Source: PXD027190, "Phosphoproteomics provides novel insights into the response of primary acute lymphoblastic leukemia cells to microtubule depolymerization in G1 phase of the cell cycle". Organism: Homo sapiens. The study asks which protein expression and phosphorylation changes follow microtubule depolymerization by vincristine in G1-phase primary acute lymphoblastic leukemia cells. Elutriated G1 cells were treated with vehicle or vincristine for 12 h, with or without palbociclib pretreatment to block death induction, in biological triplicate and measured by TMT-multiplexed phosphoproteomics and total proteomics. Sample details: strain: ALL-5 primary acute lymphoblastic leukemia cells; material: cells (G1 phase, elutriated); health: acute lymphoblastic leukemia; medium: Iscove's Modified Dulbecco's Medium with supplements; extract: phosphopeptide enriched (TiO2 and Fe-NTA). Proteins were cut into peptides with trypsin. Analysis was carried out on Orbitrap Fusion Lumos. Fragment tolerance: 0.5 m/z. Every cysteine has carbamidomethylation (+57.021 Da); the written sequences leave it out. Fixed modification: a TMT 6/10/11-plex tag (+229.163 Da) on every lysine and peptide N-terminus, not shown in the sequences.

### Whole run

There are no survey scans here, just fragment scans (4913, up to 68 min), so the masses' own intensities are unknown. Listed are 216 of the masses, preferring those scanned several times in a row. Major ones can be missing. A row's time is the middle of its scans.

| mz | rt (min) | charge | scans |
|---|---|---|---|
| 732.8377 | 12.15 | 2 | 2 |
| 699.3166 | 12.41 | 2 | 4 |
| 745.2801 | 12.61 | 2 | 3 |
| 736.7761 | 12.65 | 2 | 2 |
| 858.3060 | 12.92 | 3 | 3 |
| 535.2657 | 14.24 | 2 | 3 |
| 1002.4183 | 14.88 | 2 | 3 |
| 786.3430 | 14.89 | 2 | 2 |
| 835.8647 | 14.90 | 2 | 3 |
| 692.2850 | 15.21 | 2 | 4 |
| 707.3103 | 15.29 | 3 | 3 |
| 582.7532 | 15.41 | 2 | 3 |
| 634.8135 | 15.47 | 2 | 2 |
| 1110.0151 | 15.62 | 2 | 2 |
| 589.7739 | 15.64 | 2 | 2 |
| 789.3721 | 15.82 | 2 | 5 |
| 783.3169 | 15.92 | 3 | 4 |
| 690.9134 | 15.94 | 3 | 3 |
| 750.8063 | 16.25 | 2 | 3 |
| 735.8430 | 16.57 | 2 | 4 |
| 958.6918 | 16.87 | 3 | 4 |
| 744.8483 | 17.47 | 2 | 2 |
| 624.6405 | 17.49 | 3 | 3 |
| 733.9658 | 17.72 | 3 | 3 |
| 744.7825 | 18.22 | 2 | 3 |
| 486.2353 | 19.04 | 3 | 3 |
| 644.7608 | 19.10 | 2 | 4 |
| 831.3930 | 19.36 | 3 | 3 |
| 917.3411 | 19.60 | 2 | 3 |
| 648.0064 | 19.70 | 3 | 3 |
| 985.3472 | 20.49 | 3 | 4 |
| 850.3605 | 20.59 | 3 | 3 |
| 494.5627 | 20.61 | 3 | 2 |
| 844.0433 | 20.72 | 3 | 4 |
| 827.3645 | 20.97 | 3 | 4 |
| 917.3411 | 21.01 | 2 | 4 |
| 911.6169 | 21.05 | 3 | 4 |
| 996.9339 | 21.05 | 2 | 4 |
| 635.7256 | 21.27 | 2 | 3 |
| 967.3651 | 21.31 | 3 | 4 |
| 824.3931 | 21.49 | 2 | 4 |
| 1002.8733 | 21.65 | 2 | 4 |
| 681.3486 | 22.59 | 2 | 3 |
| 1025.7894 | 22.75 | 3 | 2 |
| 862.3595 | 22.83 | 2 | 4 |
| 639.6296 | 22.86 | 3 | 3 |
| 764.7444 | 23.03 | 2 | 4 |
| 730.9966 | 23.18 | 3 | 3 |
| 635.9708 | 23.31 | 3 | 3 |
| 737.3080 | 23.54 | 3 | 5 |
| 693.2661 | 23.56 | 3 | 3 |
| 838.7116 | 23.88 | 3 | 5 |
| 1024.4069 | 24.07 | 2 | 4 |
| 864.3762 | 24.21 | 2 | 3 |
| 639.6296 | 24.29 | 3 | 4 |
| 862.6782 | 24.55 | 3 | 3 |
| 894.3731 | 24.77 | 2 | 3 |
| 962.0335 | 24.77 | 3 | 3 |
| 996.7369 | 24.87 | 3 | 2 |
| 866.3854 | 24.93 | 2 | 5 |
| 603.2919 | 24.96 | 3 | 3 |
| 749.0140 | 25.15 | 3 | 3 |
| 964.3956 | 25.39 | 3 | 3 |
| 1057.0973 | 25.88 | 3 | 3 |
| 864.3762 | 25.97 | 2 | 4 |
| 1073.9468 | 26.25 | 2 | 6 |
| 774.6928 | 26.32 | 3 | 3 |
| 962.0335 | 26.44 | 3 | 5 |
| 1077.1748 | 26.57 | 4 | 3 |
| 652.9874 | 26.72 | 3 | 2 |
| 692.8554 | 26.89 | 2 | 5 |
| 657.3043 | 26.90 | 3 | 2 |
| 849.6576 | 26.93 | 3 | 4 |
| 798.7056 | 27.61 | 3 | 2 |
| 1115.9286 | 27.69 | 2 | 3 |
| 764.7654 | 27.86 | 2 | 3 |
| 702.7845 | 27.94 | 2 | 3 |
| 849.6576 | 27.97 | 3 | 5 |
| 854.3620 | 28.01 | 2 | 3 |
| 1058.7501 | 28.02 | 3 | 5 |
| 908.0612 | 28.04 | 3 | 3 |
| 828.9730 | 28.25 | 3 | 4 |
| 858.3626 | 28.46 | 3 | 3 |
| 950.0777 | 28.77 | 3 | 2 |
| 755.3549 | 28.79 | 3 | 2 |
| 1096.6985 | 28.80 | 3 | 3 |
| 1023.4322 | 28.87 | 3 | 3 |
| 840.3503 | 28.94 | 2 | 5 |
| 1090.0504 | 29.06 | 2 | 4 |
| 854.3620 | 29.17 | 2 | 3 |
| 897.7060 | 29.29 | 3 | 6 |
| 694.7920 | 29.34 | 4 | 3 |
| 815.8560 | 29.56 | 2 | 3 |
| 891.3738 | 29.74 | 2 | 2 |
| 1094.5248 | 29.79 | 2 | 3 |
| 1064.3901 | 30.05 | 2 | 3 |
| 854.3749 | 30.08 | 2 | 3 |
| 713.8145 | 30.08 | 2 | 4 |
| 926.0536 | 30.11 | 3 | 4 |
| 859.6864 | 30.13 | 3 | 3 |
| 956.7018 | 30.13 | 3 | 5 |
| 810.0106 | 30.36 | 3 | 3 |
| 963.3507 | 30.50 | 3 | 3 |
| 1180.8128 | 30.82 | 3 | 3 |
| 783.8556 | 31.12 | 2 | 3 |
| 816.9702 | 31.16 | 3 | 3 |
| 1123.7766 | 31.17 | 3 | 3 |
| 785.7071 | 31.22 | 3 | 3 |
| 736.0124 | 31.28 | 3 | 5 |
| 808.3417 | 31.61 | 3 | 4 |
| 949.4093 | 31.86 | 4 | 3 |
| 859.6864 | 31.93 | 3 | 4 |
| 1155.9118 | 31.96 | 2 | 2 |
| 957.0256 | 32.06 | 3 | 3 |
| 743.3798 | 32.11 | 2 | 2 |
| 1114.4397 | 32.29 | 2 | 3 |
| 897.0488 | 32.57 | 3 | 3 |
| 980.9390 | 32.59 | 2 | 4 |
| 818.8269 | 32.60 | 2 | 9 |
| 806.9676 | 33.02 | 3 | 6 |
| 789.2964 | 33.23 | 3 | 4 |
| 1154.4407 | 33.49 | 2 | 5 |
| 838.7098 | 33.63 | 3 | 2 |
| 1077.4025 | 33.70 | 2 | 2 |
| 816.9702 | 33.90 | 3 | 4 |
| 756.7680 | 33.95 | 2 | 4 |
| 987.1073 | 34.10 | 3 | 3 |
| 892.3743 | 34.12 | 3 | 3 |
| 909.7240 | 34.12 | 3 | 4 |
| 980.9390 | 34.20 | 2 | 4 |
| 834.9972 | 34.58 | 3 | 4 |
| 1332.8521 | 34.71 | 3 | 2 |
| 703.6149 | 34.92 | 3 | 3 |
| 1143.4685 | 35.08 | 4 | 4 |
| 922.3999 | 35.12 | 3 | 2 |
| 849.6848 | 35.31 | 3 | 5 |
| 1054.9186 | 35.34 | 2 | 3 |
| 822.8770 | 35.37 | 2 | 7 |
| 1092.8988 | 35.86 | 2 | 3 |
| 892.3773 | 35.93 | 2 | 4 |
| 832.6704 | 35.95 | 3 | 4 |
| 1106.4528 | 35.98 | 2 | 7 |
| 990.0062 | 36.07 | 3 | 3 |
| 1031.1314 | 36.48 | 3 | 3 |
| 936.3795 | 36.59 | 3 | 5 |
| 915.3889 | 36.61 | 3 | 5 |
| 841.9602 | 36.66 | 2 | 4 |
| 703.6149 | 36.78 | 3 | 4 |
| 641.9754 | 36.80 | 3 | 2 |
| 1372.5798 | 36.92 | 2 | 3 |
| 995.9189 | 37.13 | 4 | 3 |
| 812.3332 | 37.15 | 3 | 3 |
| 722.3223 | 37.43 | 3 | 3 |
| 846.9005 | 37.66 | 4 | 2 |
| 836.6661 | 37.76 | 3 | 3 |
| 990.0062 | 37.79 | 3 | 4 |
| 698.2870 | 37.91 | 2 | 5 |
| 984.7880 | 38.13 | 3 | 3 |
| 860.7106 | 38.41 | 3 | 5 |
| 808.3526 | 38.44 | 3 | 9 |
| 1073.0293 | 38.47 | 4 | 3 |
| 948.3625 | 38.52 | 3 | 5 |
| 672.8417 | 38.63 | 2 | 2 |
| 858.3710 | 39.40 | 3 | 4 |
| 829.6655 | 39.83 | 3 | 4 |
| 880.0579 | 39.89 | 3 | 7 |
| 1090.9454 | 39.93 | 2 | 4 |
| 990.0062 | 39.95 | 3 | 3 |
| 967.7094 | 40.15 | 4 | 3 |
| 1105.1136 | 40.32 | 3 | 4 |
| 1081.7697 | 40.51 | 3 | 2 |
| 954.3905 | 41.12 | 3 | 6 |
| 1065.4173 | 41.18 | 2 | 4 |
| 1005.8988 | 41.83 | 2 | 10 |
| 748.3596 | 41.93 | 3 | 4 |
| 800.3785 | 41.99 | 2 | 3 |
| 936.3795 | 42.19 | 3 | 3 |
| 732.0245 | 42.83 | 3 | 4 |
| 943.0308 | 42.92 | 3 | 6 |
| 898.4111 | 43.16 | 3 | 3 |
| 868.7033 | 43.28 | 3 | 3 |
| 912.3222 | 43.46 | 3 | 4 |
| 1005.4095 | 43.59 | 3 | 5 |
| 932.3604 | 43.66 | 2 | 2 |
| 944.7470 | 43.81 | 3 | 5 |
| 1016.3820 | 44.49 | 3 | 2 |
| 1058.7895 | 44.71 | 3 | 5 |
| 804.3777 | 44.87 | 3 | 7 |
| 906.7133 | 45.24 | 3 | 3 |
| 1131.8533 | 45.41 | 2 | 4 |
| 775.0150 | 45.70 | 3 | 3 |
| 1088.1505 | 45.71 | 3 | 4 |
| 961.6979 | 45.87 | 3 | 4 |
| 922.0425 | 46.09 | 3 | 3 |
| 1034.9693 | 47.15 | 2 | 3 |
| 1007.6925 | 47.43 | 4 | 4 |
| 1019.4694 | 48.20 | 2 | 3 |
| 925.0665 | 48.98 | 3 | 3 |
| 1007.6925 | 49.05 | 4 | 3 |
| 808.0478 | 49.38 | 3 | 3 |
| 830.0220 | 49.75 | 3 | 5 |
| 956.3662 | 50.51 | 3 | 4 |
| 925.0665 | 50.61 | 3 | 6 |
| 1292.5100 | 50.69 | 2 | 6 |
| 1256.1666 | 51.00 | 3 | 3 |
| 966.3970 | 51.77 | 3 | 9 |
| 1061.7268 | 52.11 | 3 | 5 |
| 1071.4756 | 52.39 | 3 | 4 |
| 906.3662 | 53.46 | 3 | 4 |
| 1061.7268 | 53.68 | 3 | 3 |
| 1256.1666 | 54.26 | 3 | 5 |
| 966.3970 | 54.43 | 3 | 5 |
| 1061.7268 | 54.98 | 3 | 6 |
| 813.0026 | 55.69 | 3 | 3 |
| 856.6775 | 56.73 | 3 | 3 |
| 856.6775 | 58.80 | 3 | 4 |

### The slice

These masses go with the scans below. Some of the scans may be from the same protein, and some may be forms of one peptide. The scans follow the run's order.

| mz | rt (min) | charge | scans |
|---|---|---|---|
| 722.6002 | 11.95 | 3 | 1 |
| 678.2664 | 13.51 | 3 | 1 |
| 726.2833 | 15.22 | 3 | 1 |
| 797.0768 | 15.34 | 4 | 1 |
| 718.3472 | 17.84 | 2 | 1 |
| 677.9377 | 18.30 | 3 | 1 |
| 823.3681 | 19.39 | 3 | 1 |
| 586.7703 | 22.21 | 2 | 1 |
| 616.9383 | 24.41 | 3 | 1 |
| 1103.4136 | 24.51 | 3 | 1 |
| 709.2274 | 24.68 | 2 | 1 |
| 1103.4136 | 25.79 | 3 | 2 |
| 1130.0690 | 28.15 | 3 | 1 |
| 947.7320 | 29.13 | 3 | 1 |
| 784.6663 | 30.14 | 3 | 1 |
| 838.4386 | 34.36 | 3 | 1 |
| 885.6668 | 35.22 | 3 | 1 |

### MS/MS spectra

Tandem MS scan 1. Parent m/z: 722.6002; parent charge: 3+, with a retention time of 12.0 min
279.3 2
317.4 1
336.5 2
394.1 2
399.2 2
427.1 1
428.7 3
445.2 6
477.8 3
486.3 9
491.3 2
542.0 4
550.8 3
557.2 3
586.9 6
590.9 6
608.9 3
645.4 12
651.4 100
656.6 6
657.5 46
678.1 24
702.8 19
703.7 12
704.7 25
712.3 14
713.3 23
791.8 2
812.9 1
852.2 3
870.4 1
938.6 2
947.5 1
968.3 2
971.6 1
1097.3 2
What each peak is: 399.2 -> y3, 428.7 -> y8-H3PO4²⁺, 445.2 -> b2, 477.8 -> y8²⁺, 486.3 -> y4 or y9-H3PO4²⁺, 550.8 -> y10-H3PO4²⁺, 557.2 -> y5, 590.9 -> y10-H2O²⁺, 657.5 -> y11²⁺, 852.2 -> y15-H2O²⁺, 870.4 -> b7-H3PO4
Plausible peptides:
1. SQPS[Phospho]SGDEDS[Phospho]DDASSHR, probability 0.55
2. SQPSS[Phospho]GDEDS[Phospho]DDASSHR, probability 0.45
The peaks do not settle the modification site.

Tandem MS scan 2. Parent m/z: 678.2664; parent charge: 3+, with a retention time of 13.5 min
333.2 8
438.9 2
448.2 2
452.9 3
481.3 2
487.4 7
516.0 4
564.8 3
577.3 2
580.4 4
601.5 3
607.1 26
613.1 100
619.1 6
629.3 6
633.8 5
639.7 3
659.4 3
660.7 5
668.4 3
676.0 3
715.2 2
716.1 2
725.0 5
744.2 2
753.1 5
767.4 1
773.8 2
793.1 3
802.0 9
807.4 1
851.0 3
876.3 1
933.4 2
What each peak is: 333.2 -> y3, 438.9 -> y8-H3PO4²⁺, 452.9 -> b7-H3PO4²⁺, 487.4 -> b2, 564.8 -> b9-H3PO4²⁺, 629.3 -> b10-H3PO4²⁺, 668.4 -> y11²⁺, 725.0 -> y14-H3PO4²⁺, 744.2 -> b12-H3PO4²⁺, 767.4 -> b6-H3PO4, 802.0 -> b13-H3PO4²⁺, 851.0 -> b13²⁺, 876.3 -> y8-H3PO4, 933.4 -> y9-H3PO4
Plausible peptides:
1. QEPGGS[Phospho]HGS[Phospho]ETEDTGR, probability 0.98

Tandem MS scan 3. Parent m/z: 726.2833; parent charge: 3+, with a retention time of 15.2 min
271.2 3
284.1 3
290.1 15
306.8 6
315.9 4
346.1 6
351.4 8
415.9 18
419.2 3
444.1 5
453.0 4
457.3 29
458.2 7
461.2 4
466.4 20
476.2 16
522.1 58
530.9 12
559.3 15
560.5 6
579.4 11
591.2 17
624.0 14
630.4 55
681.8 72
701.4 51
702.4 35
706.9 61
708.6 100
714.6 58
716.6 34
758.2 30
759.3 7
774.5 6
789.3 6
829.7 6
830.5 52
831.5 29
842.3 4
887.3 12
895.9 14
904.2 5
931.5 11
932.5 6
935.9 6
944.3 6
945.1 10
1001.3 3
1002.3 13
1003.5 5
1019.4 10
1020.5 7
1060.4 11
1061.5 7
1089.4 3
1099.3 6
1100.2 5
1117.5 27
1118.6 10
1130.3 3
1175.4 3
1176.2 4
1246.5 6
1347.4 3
What each peak is: 290.1 -> y2, 415.9 -> b6²⁺, 419.2 -> y3, 466.4 -> b7²⁺, 476.2 -> y4, 530.9 -> b8²⁺, 559.3 -> b3 or y9²⁺, 579.4 -> b9-H2O²⁺, 591.2 -> y5, 624.0 -> y10²⁺, 630.4 -> b4, 701.4 -> b5, 758.2 -> y6, 759.3 -> y6 iso1, 774.5 -> y13²⁺, 789.3 -> y7-H3PO4, 830.5 -> b6, 831.5 -> b6 iso1, 842.3 -> b13-H2O²⁺, 887.3 -> y7, 931.5 -> b7, 932.5 -> b7 iso1, 944.3 -> b15²⁺, 1002.3 -> y8, 1003.5 -> y8 iso1, 1019.4 -> y9-H3PO4, 1020.5 -> y9-H3PO4 iso1, 1099.3 -> y9-H2O, 1100.2 -> y9-H2O iso1, 1175.4 -> b9, 1246.5 -> y10, 1347.4 -> y11
Plausible peptides:
1. NNTAAETEDDES[Phospho]DGEDR, probability 0.99

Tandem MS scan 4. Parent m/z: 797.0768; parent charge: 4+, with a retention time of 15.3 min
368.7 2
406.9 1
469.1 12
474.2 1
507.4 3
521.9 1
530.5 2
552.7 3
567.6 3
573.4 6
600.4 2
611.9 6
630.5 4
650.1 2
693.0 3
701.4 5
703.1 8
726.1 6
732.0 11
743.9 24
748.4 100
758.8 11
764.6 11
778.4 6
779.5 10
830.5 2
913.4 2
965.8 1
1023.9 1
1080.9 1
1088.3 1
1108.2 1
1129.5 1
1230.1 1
Relative to scan 3, the neutral mass is about 1008.45 Da heavier. Recurring here: scan 3's b4, b5 and b6.
What each peak is: 469.1 -> y14³⁺, 507.4 -> y15³⁺, 552.7 -> y11²⁺, 573.4 -> y17-H3PO4³⁺, 611.9 -> y18-H3PO4³⁺, 630.5 -> b4, 701.4 -> b5, 703.1 -> y14²⁺, 726.1 -> y20³⁺, 830.5 -> b6, 913.4 -> b7-H3PO4
Plausible peptides:
1. NNTAAET[Phospho]EDDES[Phospho]DGEDRGGGTSGSLRR, probability 0.70
2. NNTAAET[Phospho]EDDESDGEDRGGGTSGS[Phospho]LRR, probability 0.05
3. NNTAAET[Phospho]EDDESDGEDRGGGTS[Phospho]GSLRR, probability 0.05
4. something unlisted, probability 0.20
The peaks do not settle the modification site.

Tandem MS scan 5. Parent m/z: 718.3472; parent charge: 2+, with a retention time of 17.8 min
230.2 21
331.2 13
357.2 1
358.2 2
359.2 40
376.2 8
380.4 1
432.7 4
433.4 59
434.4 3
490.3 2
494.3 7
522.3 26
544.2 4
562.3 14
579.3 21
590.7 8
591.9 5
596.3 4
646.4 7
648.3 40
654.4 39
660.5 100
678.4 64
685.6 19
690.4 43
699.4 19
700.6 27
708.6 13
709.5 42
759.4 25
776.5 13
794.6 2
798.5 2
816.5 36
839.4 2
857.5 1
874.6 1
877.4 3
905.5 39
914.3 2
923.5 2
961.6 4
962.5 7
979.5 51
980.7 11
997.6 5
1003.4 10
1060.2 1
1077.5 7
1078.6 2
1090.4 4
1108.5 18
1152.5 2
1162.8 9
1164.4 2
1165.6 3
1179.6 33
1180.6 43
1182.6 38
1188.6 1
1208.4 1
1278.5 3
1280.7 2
What each peak is: 331.2 -> a1, 359.2 -> b1, 376.2 -> y1, 433.4 -> y2, 434.4 -> y2 iso1, 490.3 -> y7-H3PO4²⁺, 494.3 -> a2, 522.3 -> b2, 562.3 -> y3, 579.3 -> b3, 648.3 -> b4-H3PO4, 690.4 -> y4, 709.5 -> prec-H2O²⁺, 759.4 -> y5-H3PO4, 776.5 -> b5-H3PO4, 816.5 -> y6-H3PO4, 839.4 -> y5-H2O, 905.5 -> b6-H3PO4, 962.5 -> b7-H3PO4, 979.5 -> y7-H3PO4, 1003.4 -> b6, 1077.5 -> y7, 1078.6 -> y7 iso1
Plausible peptides:
1. EYGS[Phospho]QEGK, probability 0.99

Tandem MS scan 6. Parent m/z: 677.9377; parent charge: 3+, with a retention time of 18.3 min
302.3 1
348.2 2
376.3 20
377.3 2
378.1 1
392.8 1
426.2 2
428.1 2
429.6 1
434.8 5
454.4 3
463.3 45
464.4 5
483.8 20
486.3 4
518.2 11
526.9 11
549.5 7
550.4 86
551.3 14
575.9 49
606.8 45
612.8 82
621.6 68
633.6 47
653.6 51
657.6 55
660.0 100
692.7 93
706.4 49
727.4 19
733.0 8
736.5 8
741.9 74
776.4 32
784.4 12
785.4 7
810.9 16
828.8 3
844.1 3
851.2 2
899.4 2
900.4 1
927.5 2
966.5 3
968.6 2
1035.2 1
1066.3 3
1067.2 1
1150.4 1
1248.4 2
What each peak is: 376.3 -> y1, 434.8 -> b6-H3PO4²⁺, 454.4 -> b2, 463.3 -> y2, 464.4 -> y2 iso1, 483.8 -> b6²⁺, 518.2 -> b7-H3PO4²⁺, 550.4 -> y3, 575.9 -> b8-H3PO4²⁺, 621.6 -> y4, 657.6 -> b9-H3PO4²⁺, 692.7 -> b10-H3PO4²⁺, 706.4 -> b9²⁺, 736.5 -> b11-H3PO4²⁺, 741.9 -> b10²⁺, 776.4 -> b11-H2O²⁺, 784.4 -> y5, 828.8 -> b12²⁺, 851.2 -> b5, 899.4 -> y6, 900.4 -> y6 iso1, 966.5 -> b6, 1150.4 -> b8-H3PO4, 1248.4 -> b8
Plausible peptides:
1. SHDS[Phospho]DDS[Phospho]DYASSK, probability 0.60
2. S[Phospho]HDSDDS[Phospho]DYASSK, probability 0.40
The peaks do not settle the modification site.

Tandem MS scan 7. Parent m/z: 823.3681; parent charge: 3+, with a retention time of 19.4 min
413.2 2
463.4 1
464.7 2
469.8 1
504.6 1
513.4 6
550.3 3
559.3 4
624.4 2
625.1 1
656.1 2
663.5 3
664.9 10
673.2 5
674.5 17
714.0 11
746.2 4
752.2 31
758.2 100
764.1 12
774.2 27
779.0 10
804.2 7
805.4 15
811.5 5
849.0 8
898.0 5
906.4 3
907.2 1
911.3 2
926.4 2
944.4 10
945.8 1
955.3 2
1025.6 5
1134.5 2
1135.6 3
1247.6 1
What each peak is: 513.4 -> y7²⁺, 550.3 -> y3, 559.3 -> b3, 663.5 -> y4, 664.9 -> y10-H3PO4²⁺, 673.2 -> b11-H3PO4²⁺, 674.5 -> b4, 714.0 -> y10²⁺, 849.0 -> y14-H3PO4²⁺, 898.0 -> y14²⁺, 906.4 -> y15-H3PO4²⁺, 944.4 -> b8-H3PO4, 955.3 -> y15²⁺, 1025.6 -> y7
Plausible peptides:
1. DVDDGSGS[Phospho]PHS[Phospho]PHQLSSK, probability 0.90
2. DVDDGS[Phospho]GSPHS[Phospho]PHQLSSK, probability 0.05
The peaks do not settle the modification site.

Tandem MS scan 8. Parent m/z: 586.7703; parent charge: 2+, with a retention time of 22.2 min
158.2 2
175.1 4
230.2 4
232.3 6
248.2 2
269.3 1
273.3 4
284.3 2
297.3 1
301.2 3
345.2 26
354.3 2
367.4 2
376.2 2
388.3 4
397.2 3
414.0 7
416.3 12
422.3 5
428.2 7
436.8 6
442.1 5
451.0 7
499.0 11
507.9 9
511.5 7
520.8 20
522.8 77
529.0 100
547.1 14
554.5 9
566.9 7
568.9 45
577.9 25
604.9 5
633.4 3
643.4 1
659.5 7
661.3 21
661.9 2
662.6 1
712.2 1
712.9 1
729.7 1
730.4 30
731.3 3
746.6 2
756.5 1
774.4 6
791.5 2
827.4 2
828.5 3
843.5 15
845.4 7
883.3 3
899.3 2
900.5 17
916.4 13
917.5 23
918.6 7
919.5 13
What each peak is: 158.2 -> y1-NH3, 175.1 -> y1, 232.3 -> y2, 301.2 -> y3-H3PO4, 345.2 -> b1, 388.3 -> a2, 416.3 -> b2, 547.1 -> b3, 577.9 -> prec-H2O²⁺, 633.4 -> a4, 659.5 -> y6-H3PO4, 661.3 -> b4, 730.4 -> y7-H3PO4, 731.3 -> y7-H3PO4 iso1, 774.4 -> b5, 828.5 -> y7, 843.5 -> b6-H3PO4, 900.5 -> b7-H3PO4
Plausible peptides:
1. DAMNLS[Phospho]GR, probability 0.99

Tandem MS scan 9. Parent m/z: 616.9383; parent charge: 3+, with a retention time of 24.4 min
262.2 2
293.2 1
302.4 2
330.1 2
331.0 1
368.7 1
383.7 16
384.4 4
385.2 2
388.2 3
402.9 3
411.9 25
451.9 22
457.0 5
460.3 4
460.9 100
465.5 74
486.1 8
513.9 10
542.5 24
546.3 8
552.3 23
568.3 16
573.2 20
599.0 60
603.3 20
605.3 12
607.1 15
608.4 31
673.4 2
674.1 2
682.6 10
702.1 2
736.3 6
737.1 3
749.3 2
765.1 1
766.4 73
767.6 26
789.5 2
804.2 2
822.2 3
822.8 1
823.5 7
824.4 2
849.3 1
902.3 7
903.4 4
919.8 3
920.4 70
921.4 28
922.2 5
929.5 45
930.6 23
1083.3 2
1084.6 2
What each peak is: 383.7 -> b5²⁺, 411.9 -> y8-H3PO4²⁺, 451.9 -> y8-H2O²⁺, 460.9 -> y8²⁺, 465.5 -> b6²⁺, 486.1 -> y4, 513.9 -> b7²⁺, 542.5 -> y9²⁺, 573.2 -> y5, 603.3 -> b4, 682.6 -> b10²⁺ or y12-H3PO4²⁺, 736.3 -> y6, 737.1 -> y6 iso1, 766.4 -> b5, 767.6 -> b5 iso1, 823.5 -> y7, 824.4 -> y7 iso1, 902.3 -> y8-H2O, 903.4 -> y8-H2O iso1, 920.4 -> y8, 921.4 -> y8 iso1, 929.5 -> b6, 930.6 -> b6 iso1
Plausible peptides:
1. GTSQYYPSYSGS[Phospho]SR, probability 0.55
2. GTSQYYPSYSGSS[Phospho]R, probability 0.30
3. GTSQYYPSYS[Phospho]GSSR, probability 0.15
The peaks do not settle the modification site.

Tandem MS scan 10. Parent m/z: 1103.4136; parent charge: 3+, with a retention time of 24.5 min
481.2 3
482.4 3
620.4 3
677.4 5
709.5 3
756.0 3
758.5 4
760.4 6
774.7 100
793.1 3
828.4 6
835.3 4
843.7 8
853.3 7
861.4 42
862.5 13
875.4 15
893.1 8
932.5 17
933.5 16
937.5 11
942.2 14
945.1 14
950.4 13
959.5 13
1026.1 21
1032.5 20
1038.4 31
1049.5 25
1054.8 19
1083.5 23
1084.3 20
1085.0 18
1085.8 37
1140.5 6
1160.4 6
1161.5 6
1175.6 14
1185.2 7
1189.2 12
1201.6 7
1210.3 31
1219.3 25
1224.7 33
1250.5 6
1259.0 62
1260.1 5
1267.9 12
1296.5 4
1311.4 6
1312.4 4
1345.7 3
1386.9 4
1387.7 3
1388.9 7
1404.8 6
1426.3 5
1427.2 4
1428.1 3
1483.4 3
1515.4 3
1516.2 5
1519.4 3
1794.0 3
What each peak is: 482.4 -> b2, 620.4 -> y5, 677.4 -> y6, 709.5 -> b10-H3PO4²⁺, 758.5 -> b10²⁺, 760.4 -> b4, 774.7 -> y7, 793.1 -> b11-H3PO4²⁺, 828.4 -> b12-H3PO4²⁺, 861.4 -> y8, 862.5 -> y8 iso1, 875.4 -> b5, 893.1 -> b13-H3PO4²⁺, 932.5 -> y9, 942.2 -> b13²⁺, 950.4 -> b14-H3PO4²⁺, 1026.1 -> y18²⁺, 1085.0 -> y20-H3PO4²⁺, 1160.4 -> b8-H3PO4, 1175.6 -> b18-H3PO4²⁺, 1189.2 -> b17²⁺, 1219.3 -> b19-H3PO4²⁺, 1224.7 -> y11 or b18²⁺, 1259.0 -> b19-H2O²⁺, 1267.9 -> b19²⁺ or b20-H3PO4²⁺, 1515.4 -> b10
Plausible peptides:
1. HDYDDS[Phospho]SEEQS[Phospho]AEDSYEASPGSETQR, probability 0.55
2. HDYDDSS[Phospho]EEQS[Phospho]AEDSYEASPGSETQR, probability 0.45
The peaks do not settle the modification site.

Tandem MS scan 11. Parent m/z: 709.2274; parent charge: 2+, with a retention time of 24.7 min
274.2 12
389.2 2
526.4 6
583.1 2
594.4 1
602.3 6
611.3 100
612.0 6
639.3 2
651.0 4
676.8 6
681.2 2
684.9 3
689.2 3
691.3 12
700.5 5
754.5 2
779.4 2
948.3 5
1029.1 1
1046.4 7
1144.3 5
What each peak is: no assignments
Plausible peptides: unassigned

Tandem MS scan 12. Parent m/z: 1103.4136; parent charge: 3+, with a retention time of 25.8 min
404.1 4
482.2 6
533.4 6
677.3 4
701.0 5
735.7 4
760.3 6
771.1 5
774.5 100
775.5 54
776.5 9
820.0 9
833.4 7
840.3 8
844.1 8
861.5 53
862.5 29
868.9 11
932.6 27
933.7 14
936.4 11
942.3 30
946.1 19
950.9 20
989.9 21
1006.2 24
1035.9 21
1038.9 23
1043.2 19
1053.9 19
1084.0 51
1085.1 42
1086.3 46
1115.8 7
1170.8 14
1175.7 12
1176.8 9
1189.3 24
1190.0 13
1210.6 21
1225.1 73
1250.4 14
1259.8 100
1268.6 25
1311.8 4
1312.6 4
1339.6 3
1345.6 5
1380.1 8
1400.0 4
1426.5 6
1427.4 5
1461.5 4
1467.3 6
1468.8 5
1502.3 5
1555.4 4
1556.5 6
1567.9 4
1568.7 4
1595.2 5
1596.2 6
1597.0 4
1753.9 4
What each peak is: 482.2 -> b2, 533.4 -> y4, 677.3 -> y6, 760.3 -> b4, 774.5 -> y7, 775.5 -> y7 iso1, 861.5 -> y8, 862.5 -> y8 iso1, 932.6 -> y9, 933.7 -> y9 iso1, 942.3 -> b13²⁺, 1043.2 -> b15²⁺, 1175.7 -> b18-H3PO4²⁺, 1189.3 -> b17²⁺, 1311.8 -> y12, 1312.6 -> y12 iso1, 1339.6 -> b22-H3PO4²⁺, 1426.5 -> y13, 1427.4 -> y13 iso1, 1567.9 -> b25²⁺, 1753.9 -> b12
Plausible peptides:
1. HDYDDS[Phospho]SEEQS[Phospho]AEDSYEASPGSETQR, probability 0.30
2. HDYDDS[Phospho]S[Phospho]EEQSAEDSYEASPGSETQR, probability 0.25
3. HDYDDSS[Phospho]EEQS[Phospho]AEDSYEASPGSETQR, probability 0.20
4. something unlisted, probability 0.25
The peaks do not settle the modification site.

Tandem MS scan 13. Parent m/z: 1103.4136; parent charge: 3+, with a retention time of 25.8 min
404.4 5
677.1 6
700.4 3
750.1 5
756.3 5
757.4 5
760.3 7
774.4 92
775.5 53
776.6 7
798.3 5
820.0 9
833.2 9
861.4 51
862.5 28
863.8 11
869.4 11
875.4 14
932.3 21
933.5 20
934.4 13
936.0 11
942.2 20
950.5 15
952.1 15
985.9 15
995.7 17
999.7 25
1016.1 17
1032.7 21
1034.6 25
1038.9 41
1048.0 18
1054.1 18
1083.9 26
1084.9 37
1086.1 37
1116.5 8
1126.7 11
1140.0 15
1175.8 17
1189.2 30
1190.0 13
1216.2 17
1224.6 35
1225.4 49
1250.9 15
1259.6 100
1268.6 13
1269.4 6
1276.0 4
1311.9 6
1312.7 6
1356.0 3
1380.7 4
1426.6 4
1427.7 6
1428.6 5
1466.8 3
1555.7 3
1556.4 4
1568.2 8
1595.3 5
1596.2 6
What each peak is: 404.4 -> y3, 756.3 -> y7-H2O, 760.3 -> b4, 774.4 -> y7, 775.5 -> y7 iso1, 798.3 -> b10²⁺, 861.4 -> y8, 862.5 -> y8 iso1, 875.4 -> b5, 932.3 -> y9, 942.2 -> b13²⁺, 950.5 -> b14-H3PO4²⁺, 985.9 -> y18²⁺, 999.7 -> b14²⁺, 1084.9 -> y20-H3PO4²⁺, 1140.0 -> b17-H3PO4²⁺, 1175.8 -> b18-H3PO4²⁺, 1189.2 -> b17²⁺, 1224.6 -> y11, 1426.6 -> y13, 1555.7 -> y14
Plausible peptides:
1. HDYDDS[Phospho]S[Phospho]EEQSAEDSYEASPGSETQR, probability 0.70
2. HDYDDSS[Phospho]EEQS[Phospho]AEDSYEASPGSETQR, probability 0.15
3. HDYDDS[Phospho]SEEQS[Phospho]AEDSYEASPGSETQR, probability 0.15
The peaks do not settle the modification site.

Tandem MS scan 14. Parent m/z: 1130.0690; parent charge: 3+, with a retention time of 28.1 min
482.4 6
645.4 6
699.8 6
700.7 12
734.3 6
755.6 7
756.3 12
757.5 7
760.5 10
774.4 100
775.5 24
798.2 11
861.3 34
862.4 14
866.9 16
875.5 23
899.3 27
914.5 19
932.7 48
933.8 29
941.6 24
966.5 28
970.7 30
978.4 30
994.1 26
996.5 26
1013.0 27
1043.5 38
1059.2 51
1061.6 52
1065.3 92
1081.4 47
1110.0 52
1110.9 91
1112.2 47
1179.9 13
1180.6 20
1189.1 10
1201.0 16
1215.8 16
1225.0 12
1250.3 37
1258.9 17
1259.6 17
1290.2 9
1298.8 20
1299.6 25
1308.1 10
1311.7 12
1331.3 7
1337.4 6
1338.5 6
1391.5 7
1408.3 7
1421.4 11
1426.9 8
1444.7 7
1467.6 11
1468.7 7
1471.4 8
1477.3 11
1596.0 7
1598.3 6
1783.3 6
What each peak is: 482.4 -> b2, 645.4 -> b3, 734.3 -> b9²⁺, 756.3 -> y7-H2O, 760.5 -> b4, 774.4 -> y7, 775.5 -> y7 iso1, 861.3 -> y8, 862.4 -> y8 iso1, 875.5 -> b5, 914.5 -> y9-H2O, 932.7 -> y9, 933.8 -> y9 iso1, 1061.6 -> y10, 1179.9 -> b17-H3PO4²⁺, 1215.8 -> b18-H3PO4²⁺, 1308.1 -> b19²⁺, 1338.5 -> b8, 1391.5 -> y12, 1467.6 -> b9, 1468.7 -> b9 iso1
Plausible peptides:
1. HDYDDS[Phospho]S[Phospho]EEQSAEDS[Phospho]YEASPGSETQR, probability 0.55
2. HDYDDS[Phospho]S[Phospho]EEQS[Phospho]AEDSYEASPGSETQR, probability 0.20
3. HDYDDS[Phospho]S[Phospho]EEQSAEDSY[Phospho]EASPGSETQR, probability 0.10
4. something unlisted, probability 0.15
The peaks do not settle the modification site.

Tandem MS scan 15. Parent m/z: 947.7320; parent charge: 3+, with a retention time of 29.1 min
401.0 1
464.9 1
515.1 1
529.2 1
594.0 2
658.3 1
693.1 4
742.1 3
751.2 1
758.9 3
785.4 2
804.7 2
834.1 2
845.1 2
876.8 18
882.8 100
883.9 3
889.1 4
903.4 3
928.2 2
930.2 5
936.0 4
What each peak is: 930.2 -> b8-H3PO4, 936.0 -> y16²⁺
Plausible peptides:
1. GLVAAYS[Phospho]GESDS[Phospho]EEEQERGGPER, probability 0.40
2. GLVAAYSGES[Phospho]DS[Phospho]EEEQERGGPER, probability 0.25
3. GLVAAYS[Phospho]GES[Phospho]DSEEEQERGGPER, probability 0.15
4. GLVAAY[Phospho]SGESDS[Phospho]EEEQERGGPER, probability 0.05
5. something unlisted, probability 0.15
The peaks do not settle the modification site.

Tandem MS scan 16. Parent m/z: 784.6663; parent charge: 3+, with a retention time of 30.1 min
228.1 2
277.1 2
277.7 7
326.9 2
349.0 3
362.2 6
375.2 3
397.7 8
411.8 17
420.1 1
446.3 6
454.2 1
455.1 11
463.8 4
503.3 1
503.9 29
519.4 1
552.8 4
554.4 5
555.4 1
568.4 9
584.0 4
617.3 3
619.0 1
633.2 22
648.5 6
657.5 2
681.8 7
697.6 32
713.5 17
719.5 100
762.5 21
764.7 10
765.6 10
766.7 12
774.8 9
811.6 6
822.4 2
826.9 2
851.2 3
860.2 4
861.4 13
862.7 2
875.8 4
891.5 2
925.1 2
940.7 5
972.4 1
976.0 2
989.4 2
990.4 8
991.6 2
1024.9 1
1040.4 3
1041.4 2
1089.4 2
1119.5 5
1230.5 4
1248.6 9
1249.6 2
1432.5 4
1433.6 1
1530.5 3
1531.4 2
What each peak is: 228.1 -> b2-H3PO4²⁺, 277.7 -> b3-H3PO4²⁺, 362.2 -> b4²⁺, 375.2 -> y3, 411.8 -> b5²⁺, 446.3 -> b6-H3PO4²⁺, 503.9 -> b7-H3PO4²⁺, 552.8 -> b7²⁺, 554.4 -> b3-H3PO4, 555.4 -> b3-H3PO4 iso1, 568.4 -> b8-H3PO4²⁺, 617.3 -> b8²⁺, 633.2 -> y5, 681.8 -> b9²⁺, 697.6 -> b10-H3PO4²⁺, 762.5 -> y6, 765.6 -> y12²⁺, 766.7 -> y13-H3PO4²⁺, 811.6 -> b12-H3PO4²⁺, 822.4 -> b5, 860.2 -> b12²⁺, 861.4 -> y7, 875.8 -> b13-H3PO4²⁺, 925.1 -> b13²⁺, 940.7 -> b14-H3PO4²⁺, 989.4 -> b6, 990.4 -> y8, 991.6 -> y8 iso1, 1040.4 -> b16-H3PO4²⁺, 1089.4 -> b16²⁺, 1119.5 -> y9, 1230.5 -> y10-H2O, 1248.6 -> y10, 1249.6 -> y10 iso1, 1432.5 -> y12-H3PO4, 1433.6 -> y12-H3PO4 iso1, 1530.5 -> y12, 1531.4 -> y12 iso1
Plausible peptides:
1. RS[Phospho]VAVS[Phospho]DEEEVEEEAER, probability 0.99

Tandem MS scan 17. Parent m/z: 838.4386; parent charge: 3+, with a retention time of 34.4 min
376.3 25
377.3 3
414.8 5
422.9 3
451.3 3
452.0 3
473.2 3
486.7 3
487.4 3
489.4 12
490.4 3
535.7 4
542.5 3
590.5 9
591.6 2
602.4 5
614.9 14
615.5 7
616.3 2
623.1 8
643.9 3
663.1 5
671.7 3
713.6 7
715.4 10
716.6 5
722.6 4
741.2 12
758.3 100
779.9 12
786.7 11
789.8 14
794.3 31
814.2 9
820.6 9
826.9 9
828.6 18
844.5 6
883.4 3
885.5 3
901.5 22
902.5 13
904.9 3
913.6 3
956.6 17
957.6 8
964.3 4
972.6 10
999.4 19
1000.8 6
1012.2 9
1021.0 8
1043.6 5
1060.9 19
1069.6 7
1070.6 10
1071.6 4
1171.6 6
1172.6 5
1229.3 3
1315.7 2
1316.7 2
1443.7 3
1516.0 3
What each peak is: 376.3 -> y1, 377.3 -> y1 iso1, 422.9 -> y6-H3PO4²⁺, 451.3 -> y7-H3PO4²⁺, 489.4 -> y2, 490.4 -> y2 iso1, 590.5 -> y3, 591.6 -> y3 iso1, 602.4 -> b4, 614.9 -> b10²⁺, 623.1 -> y11-H3PO4²⁺, 715.4 -> b5, 716.6 -> b5 iso1, 722.6 -> b12²⁺, 758.3 -> b13²⁺, 786.7 -> b14²⁺, 794.3 -> y14-H3PO4²⁺, 828.6 -> b6, 844.5 -> y6-H3PO4, 885.5 -> y5, 901.5 -> y7-H3PO4, 902.5 -> y7-H3PO4 iso1, 913.6 -> b17-H3PO4²⁺, 956.6 -> b7 or y16²⁺, 964.3 -> b18-H3PO4²⁺, 972.6 -> y8-H3PO4, 999.4 -> y7, 1012.2 -> y17-H2O²⁺, 1021.0 -> y17²⁺ or b19-H3PO4²⁺, 1069.6 -> b19²⁺, 1070.6 -> y8, 1071.6 -> y8 iso1, 1171.6 -> b9, 1315.7 -> b11, 1316.7 -> b11 iso1, 1443.7 -> b12
Plausible peptides:
1. TAAELLQSQGSQAGGS[Phospho]QTLK, probability 0.95

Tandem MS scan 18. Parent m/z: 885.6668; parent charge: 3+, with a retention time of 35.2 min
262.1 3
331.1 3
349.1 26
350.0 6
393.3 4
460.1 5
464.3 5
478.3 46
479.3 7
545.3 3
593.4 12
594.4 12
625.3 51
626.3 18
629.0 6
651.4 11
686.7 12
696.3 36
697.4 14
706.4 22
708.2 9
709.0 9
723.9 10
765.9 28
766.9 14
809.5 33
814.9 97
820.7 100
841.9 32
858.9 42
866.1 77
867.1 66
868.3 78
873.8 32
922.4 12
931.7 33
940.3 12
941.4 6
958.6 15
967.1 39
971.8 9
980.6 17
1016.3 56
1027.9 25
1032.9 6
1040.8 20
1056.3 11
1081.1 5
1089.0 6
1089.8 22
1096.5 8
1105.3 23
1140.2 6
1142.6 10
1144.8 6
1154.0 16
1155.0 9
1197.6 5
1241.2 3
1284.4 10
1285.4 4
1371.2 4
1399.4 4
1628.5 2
What each peak is: 262.1 -> y2, 331.1 -> y3-H2O, 349.1 -> y3, 350.0 -> y3 iso1, 393.3 -> b1, 460.1 -> y4-H2O, 464.3 -> b2, 478.3 -> y4, 479.3 -> y4 iso1, 593.4 -> b3, 625.3 -> y5, 626.3 -> y5 iso1, 629.0 -> y11²⁺, 651.4 -> b9-H3PO4²⁺, 686.7 -> y12²⁺, 696.3 -> y6, 697.4 -> y6 iso1, 706.4 -> b4, 708.2 -> b10-H3PO4²⁺, 765.9 -> b11-H3PO4²⁺, 809.5 -> b12-H3PO4²⁺, 814.9 -> b11²⁺, 922.4 -> y8-H2O, 931.7 -> b14-H3PO4²⁺, 940.3 -> y8, 941.4 -> y8 iso1, 967.1 -> b15-H3PO4²⁺, 980.6 -> b14²⁺, 1016.3 -> b15²⁺, 1040.8 -> b16-H3PO4²⁺, 1089.8 -> b16²⁺, 1096.5 -> y18²⁺, 1105.3 -> b17-H3PO4²⁺, 1142.6 -> y10, 1144.8 -> b17-H2O²⁺, 1154.0 -> b17²⁺, 1197.6 -> b18²⁺, 1241.2 -> b19²⁺, 1284.4 -> b8, 1285.4 -> b8 iso1, 1399.4 -> b9, 1628.5 -> b11
Plausible peptides:
1. YAEIS[Phospho]S[Phospho]DEDNDSDEAFESSR, probability 0.99

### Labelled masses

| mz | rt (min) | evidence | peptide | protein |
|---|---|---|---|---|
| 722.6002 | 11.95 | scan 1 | SQPS[Phospho]SGDEDS[Phospho]DDASSHR (site uncertain) | GPATCH8 |
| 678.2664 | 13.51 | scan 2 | QEPGGS[Phospho]HGS[Phospho]ETEDTGR | GPATCH8 |
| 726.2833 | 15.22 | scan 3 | NNTAAETEDDES[Phospho]DGEDR | NIPBL |
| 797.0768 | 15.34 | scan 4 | NNTAAET[Phospho]EDDES[Phospho]DGEDRGGGTSGSLRR (uncertain) | NIPBL, if the peptide is right |
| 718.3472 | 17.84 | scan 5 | EYGS[Phospho]QEGK | RBM10 |
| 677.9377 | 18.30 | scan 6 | SHDS[Phospho]DDS[Phospho]DYASSK (site uncertain) | GPATCH8 |
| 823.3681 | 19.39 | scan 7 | DVDDGSGS[Phospho]PHS[Phospho]PHQLSSK (site uncertain) | WNK1 |
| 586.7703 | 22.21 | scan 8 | DAMNLS[Phospho]GR | WNK1 |
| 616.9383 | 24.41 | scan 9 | GTSQYYPSYSGS[Phospho]SR (site uncertain) | TCF3 (or a close relative) |
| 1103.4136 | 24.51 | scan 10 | HDYDDS[Phospho]SEEQS[Phospho]AEDSYEASPGSETQR (site uncertain) | RBM10 |
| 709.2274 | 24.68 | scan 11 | not assigned | - |
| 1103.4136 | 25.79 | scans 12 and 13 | HDYDDS[Phospho]S[Phospho]EEQSAEDSYEASPGSETQR (site uncertain) | RBM10 |
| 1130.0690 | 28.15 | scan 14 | HDYDDS[Phospho]S[Phospho]EEQSAEDS[Phospho]YEASPGSETQR (site uncertain) | RBM10 |
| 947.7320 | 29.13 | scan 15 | GLVAAYS[Phospho]GESDS[Phospho]EEEQERGGPER (site uncertain) | RBM10 |
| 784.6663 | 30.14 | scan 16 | RS[Phospho]VAVS[Phospho]DEEEVEEEAER | MORC2 |
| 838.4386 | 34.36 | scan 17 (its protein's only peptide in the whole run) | TAAELLQSQGSQAGGS[Phospho]QTLK | SEPTIN6 (rests on one peptide) |
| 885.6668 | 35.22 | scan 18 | YAEIS[Phospho]S[Phospho]DEDNDSDEAFESSR | NIPBL |

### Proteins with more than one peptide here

- Scans 1, 2 and 6: 3 peptides of G patch domain-containing protein 8 (GPATCH8, Q9UKJ3). These scans cover residues 645-660, 811-827 and 908-920 of its 1502 residues.
- Scans 3 and 18: 2 peptides of Nipped-B-like protein (NIPBL, Q6KC79). These scans cover residues 1085-1104 and 2661-2677 of its 2804 residues. Scan 4 may belong here too.
- Scans 5, 10, 13, 14 and 15: 3 peptides of RNA-binding protein 10 (RBM10, P98175). These scans cover residues 47-80 and 727-749 of its 930 residues. Scan 12 may belong here too.
- Scans 7 and 8: 2 peptides of Serine/threonine-protein kinase WNK1 (WNK1, Q9H4A3). These scans cover residues 2022-2039 and 2260-2267 of its 2382 residues.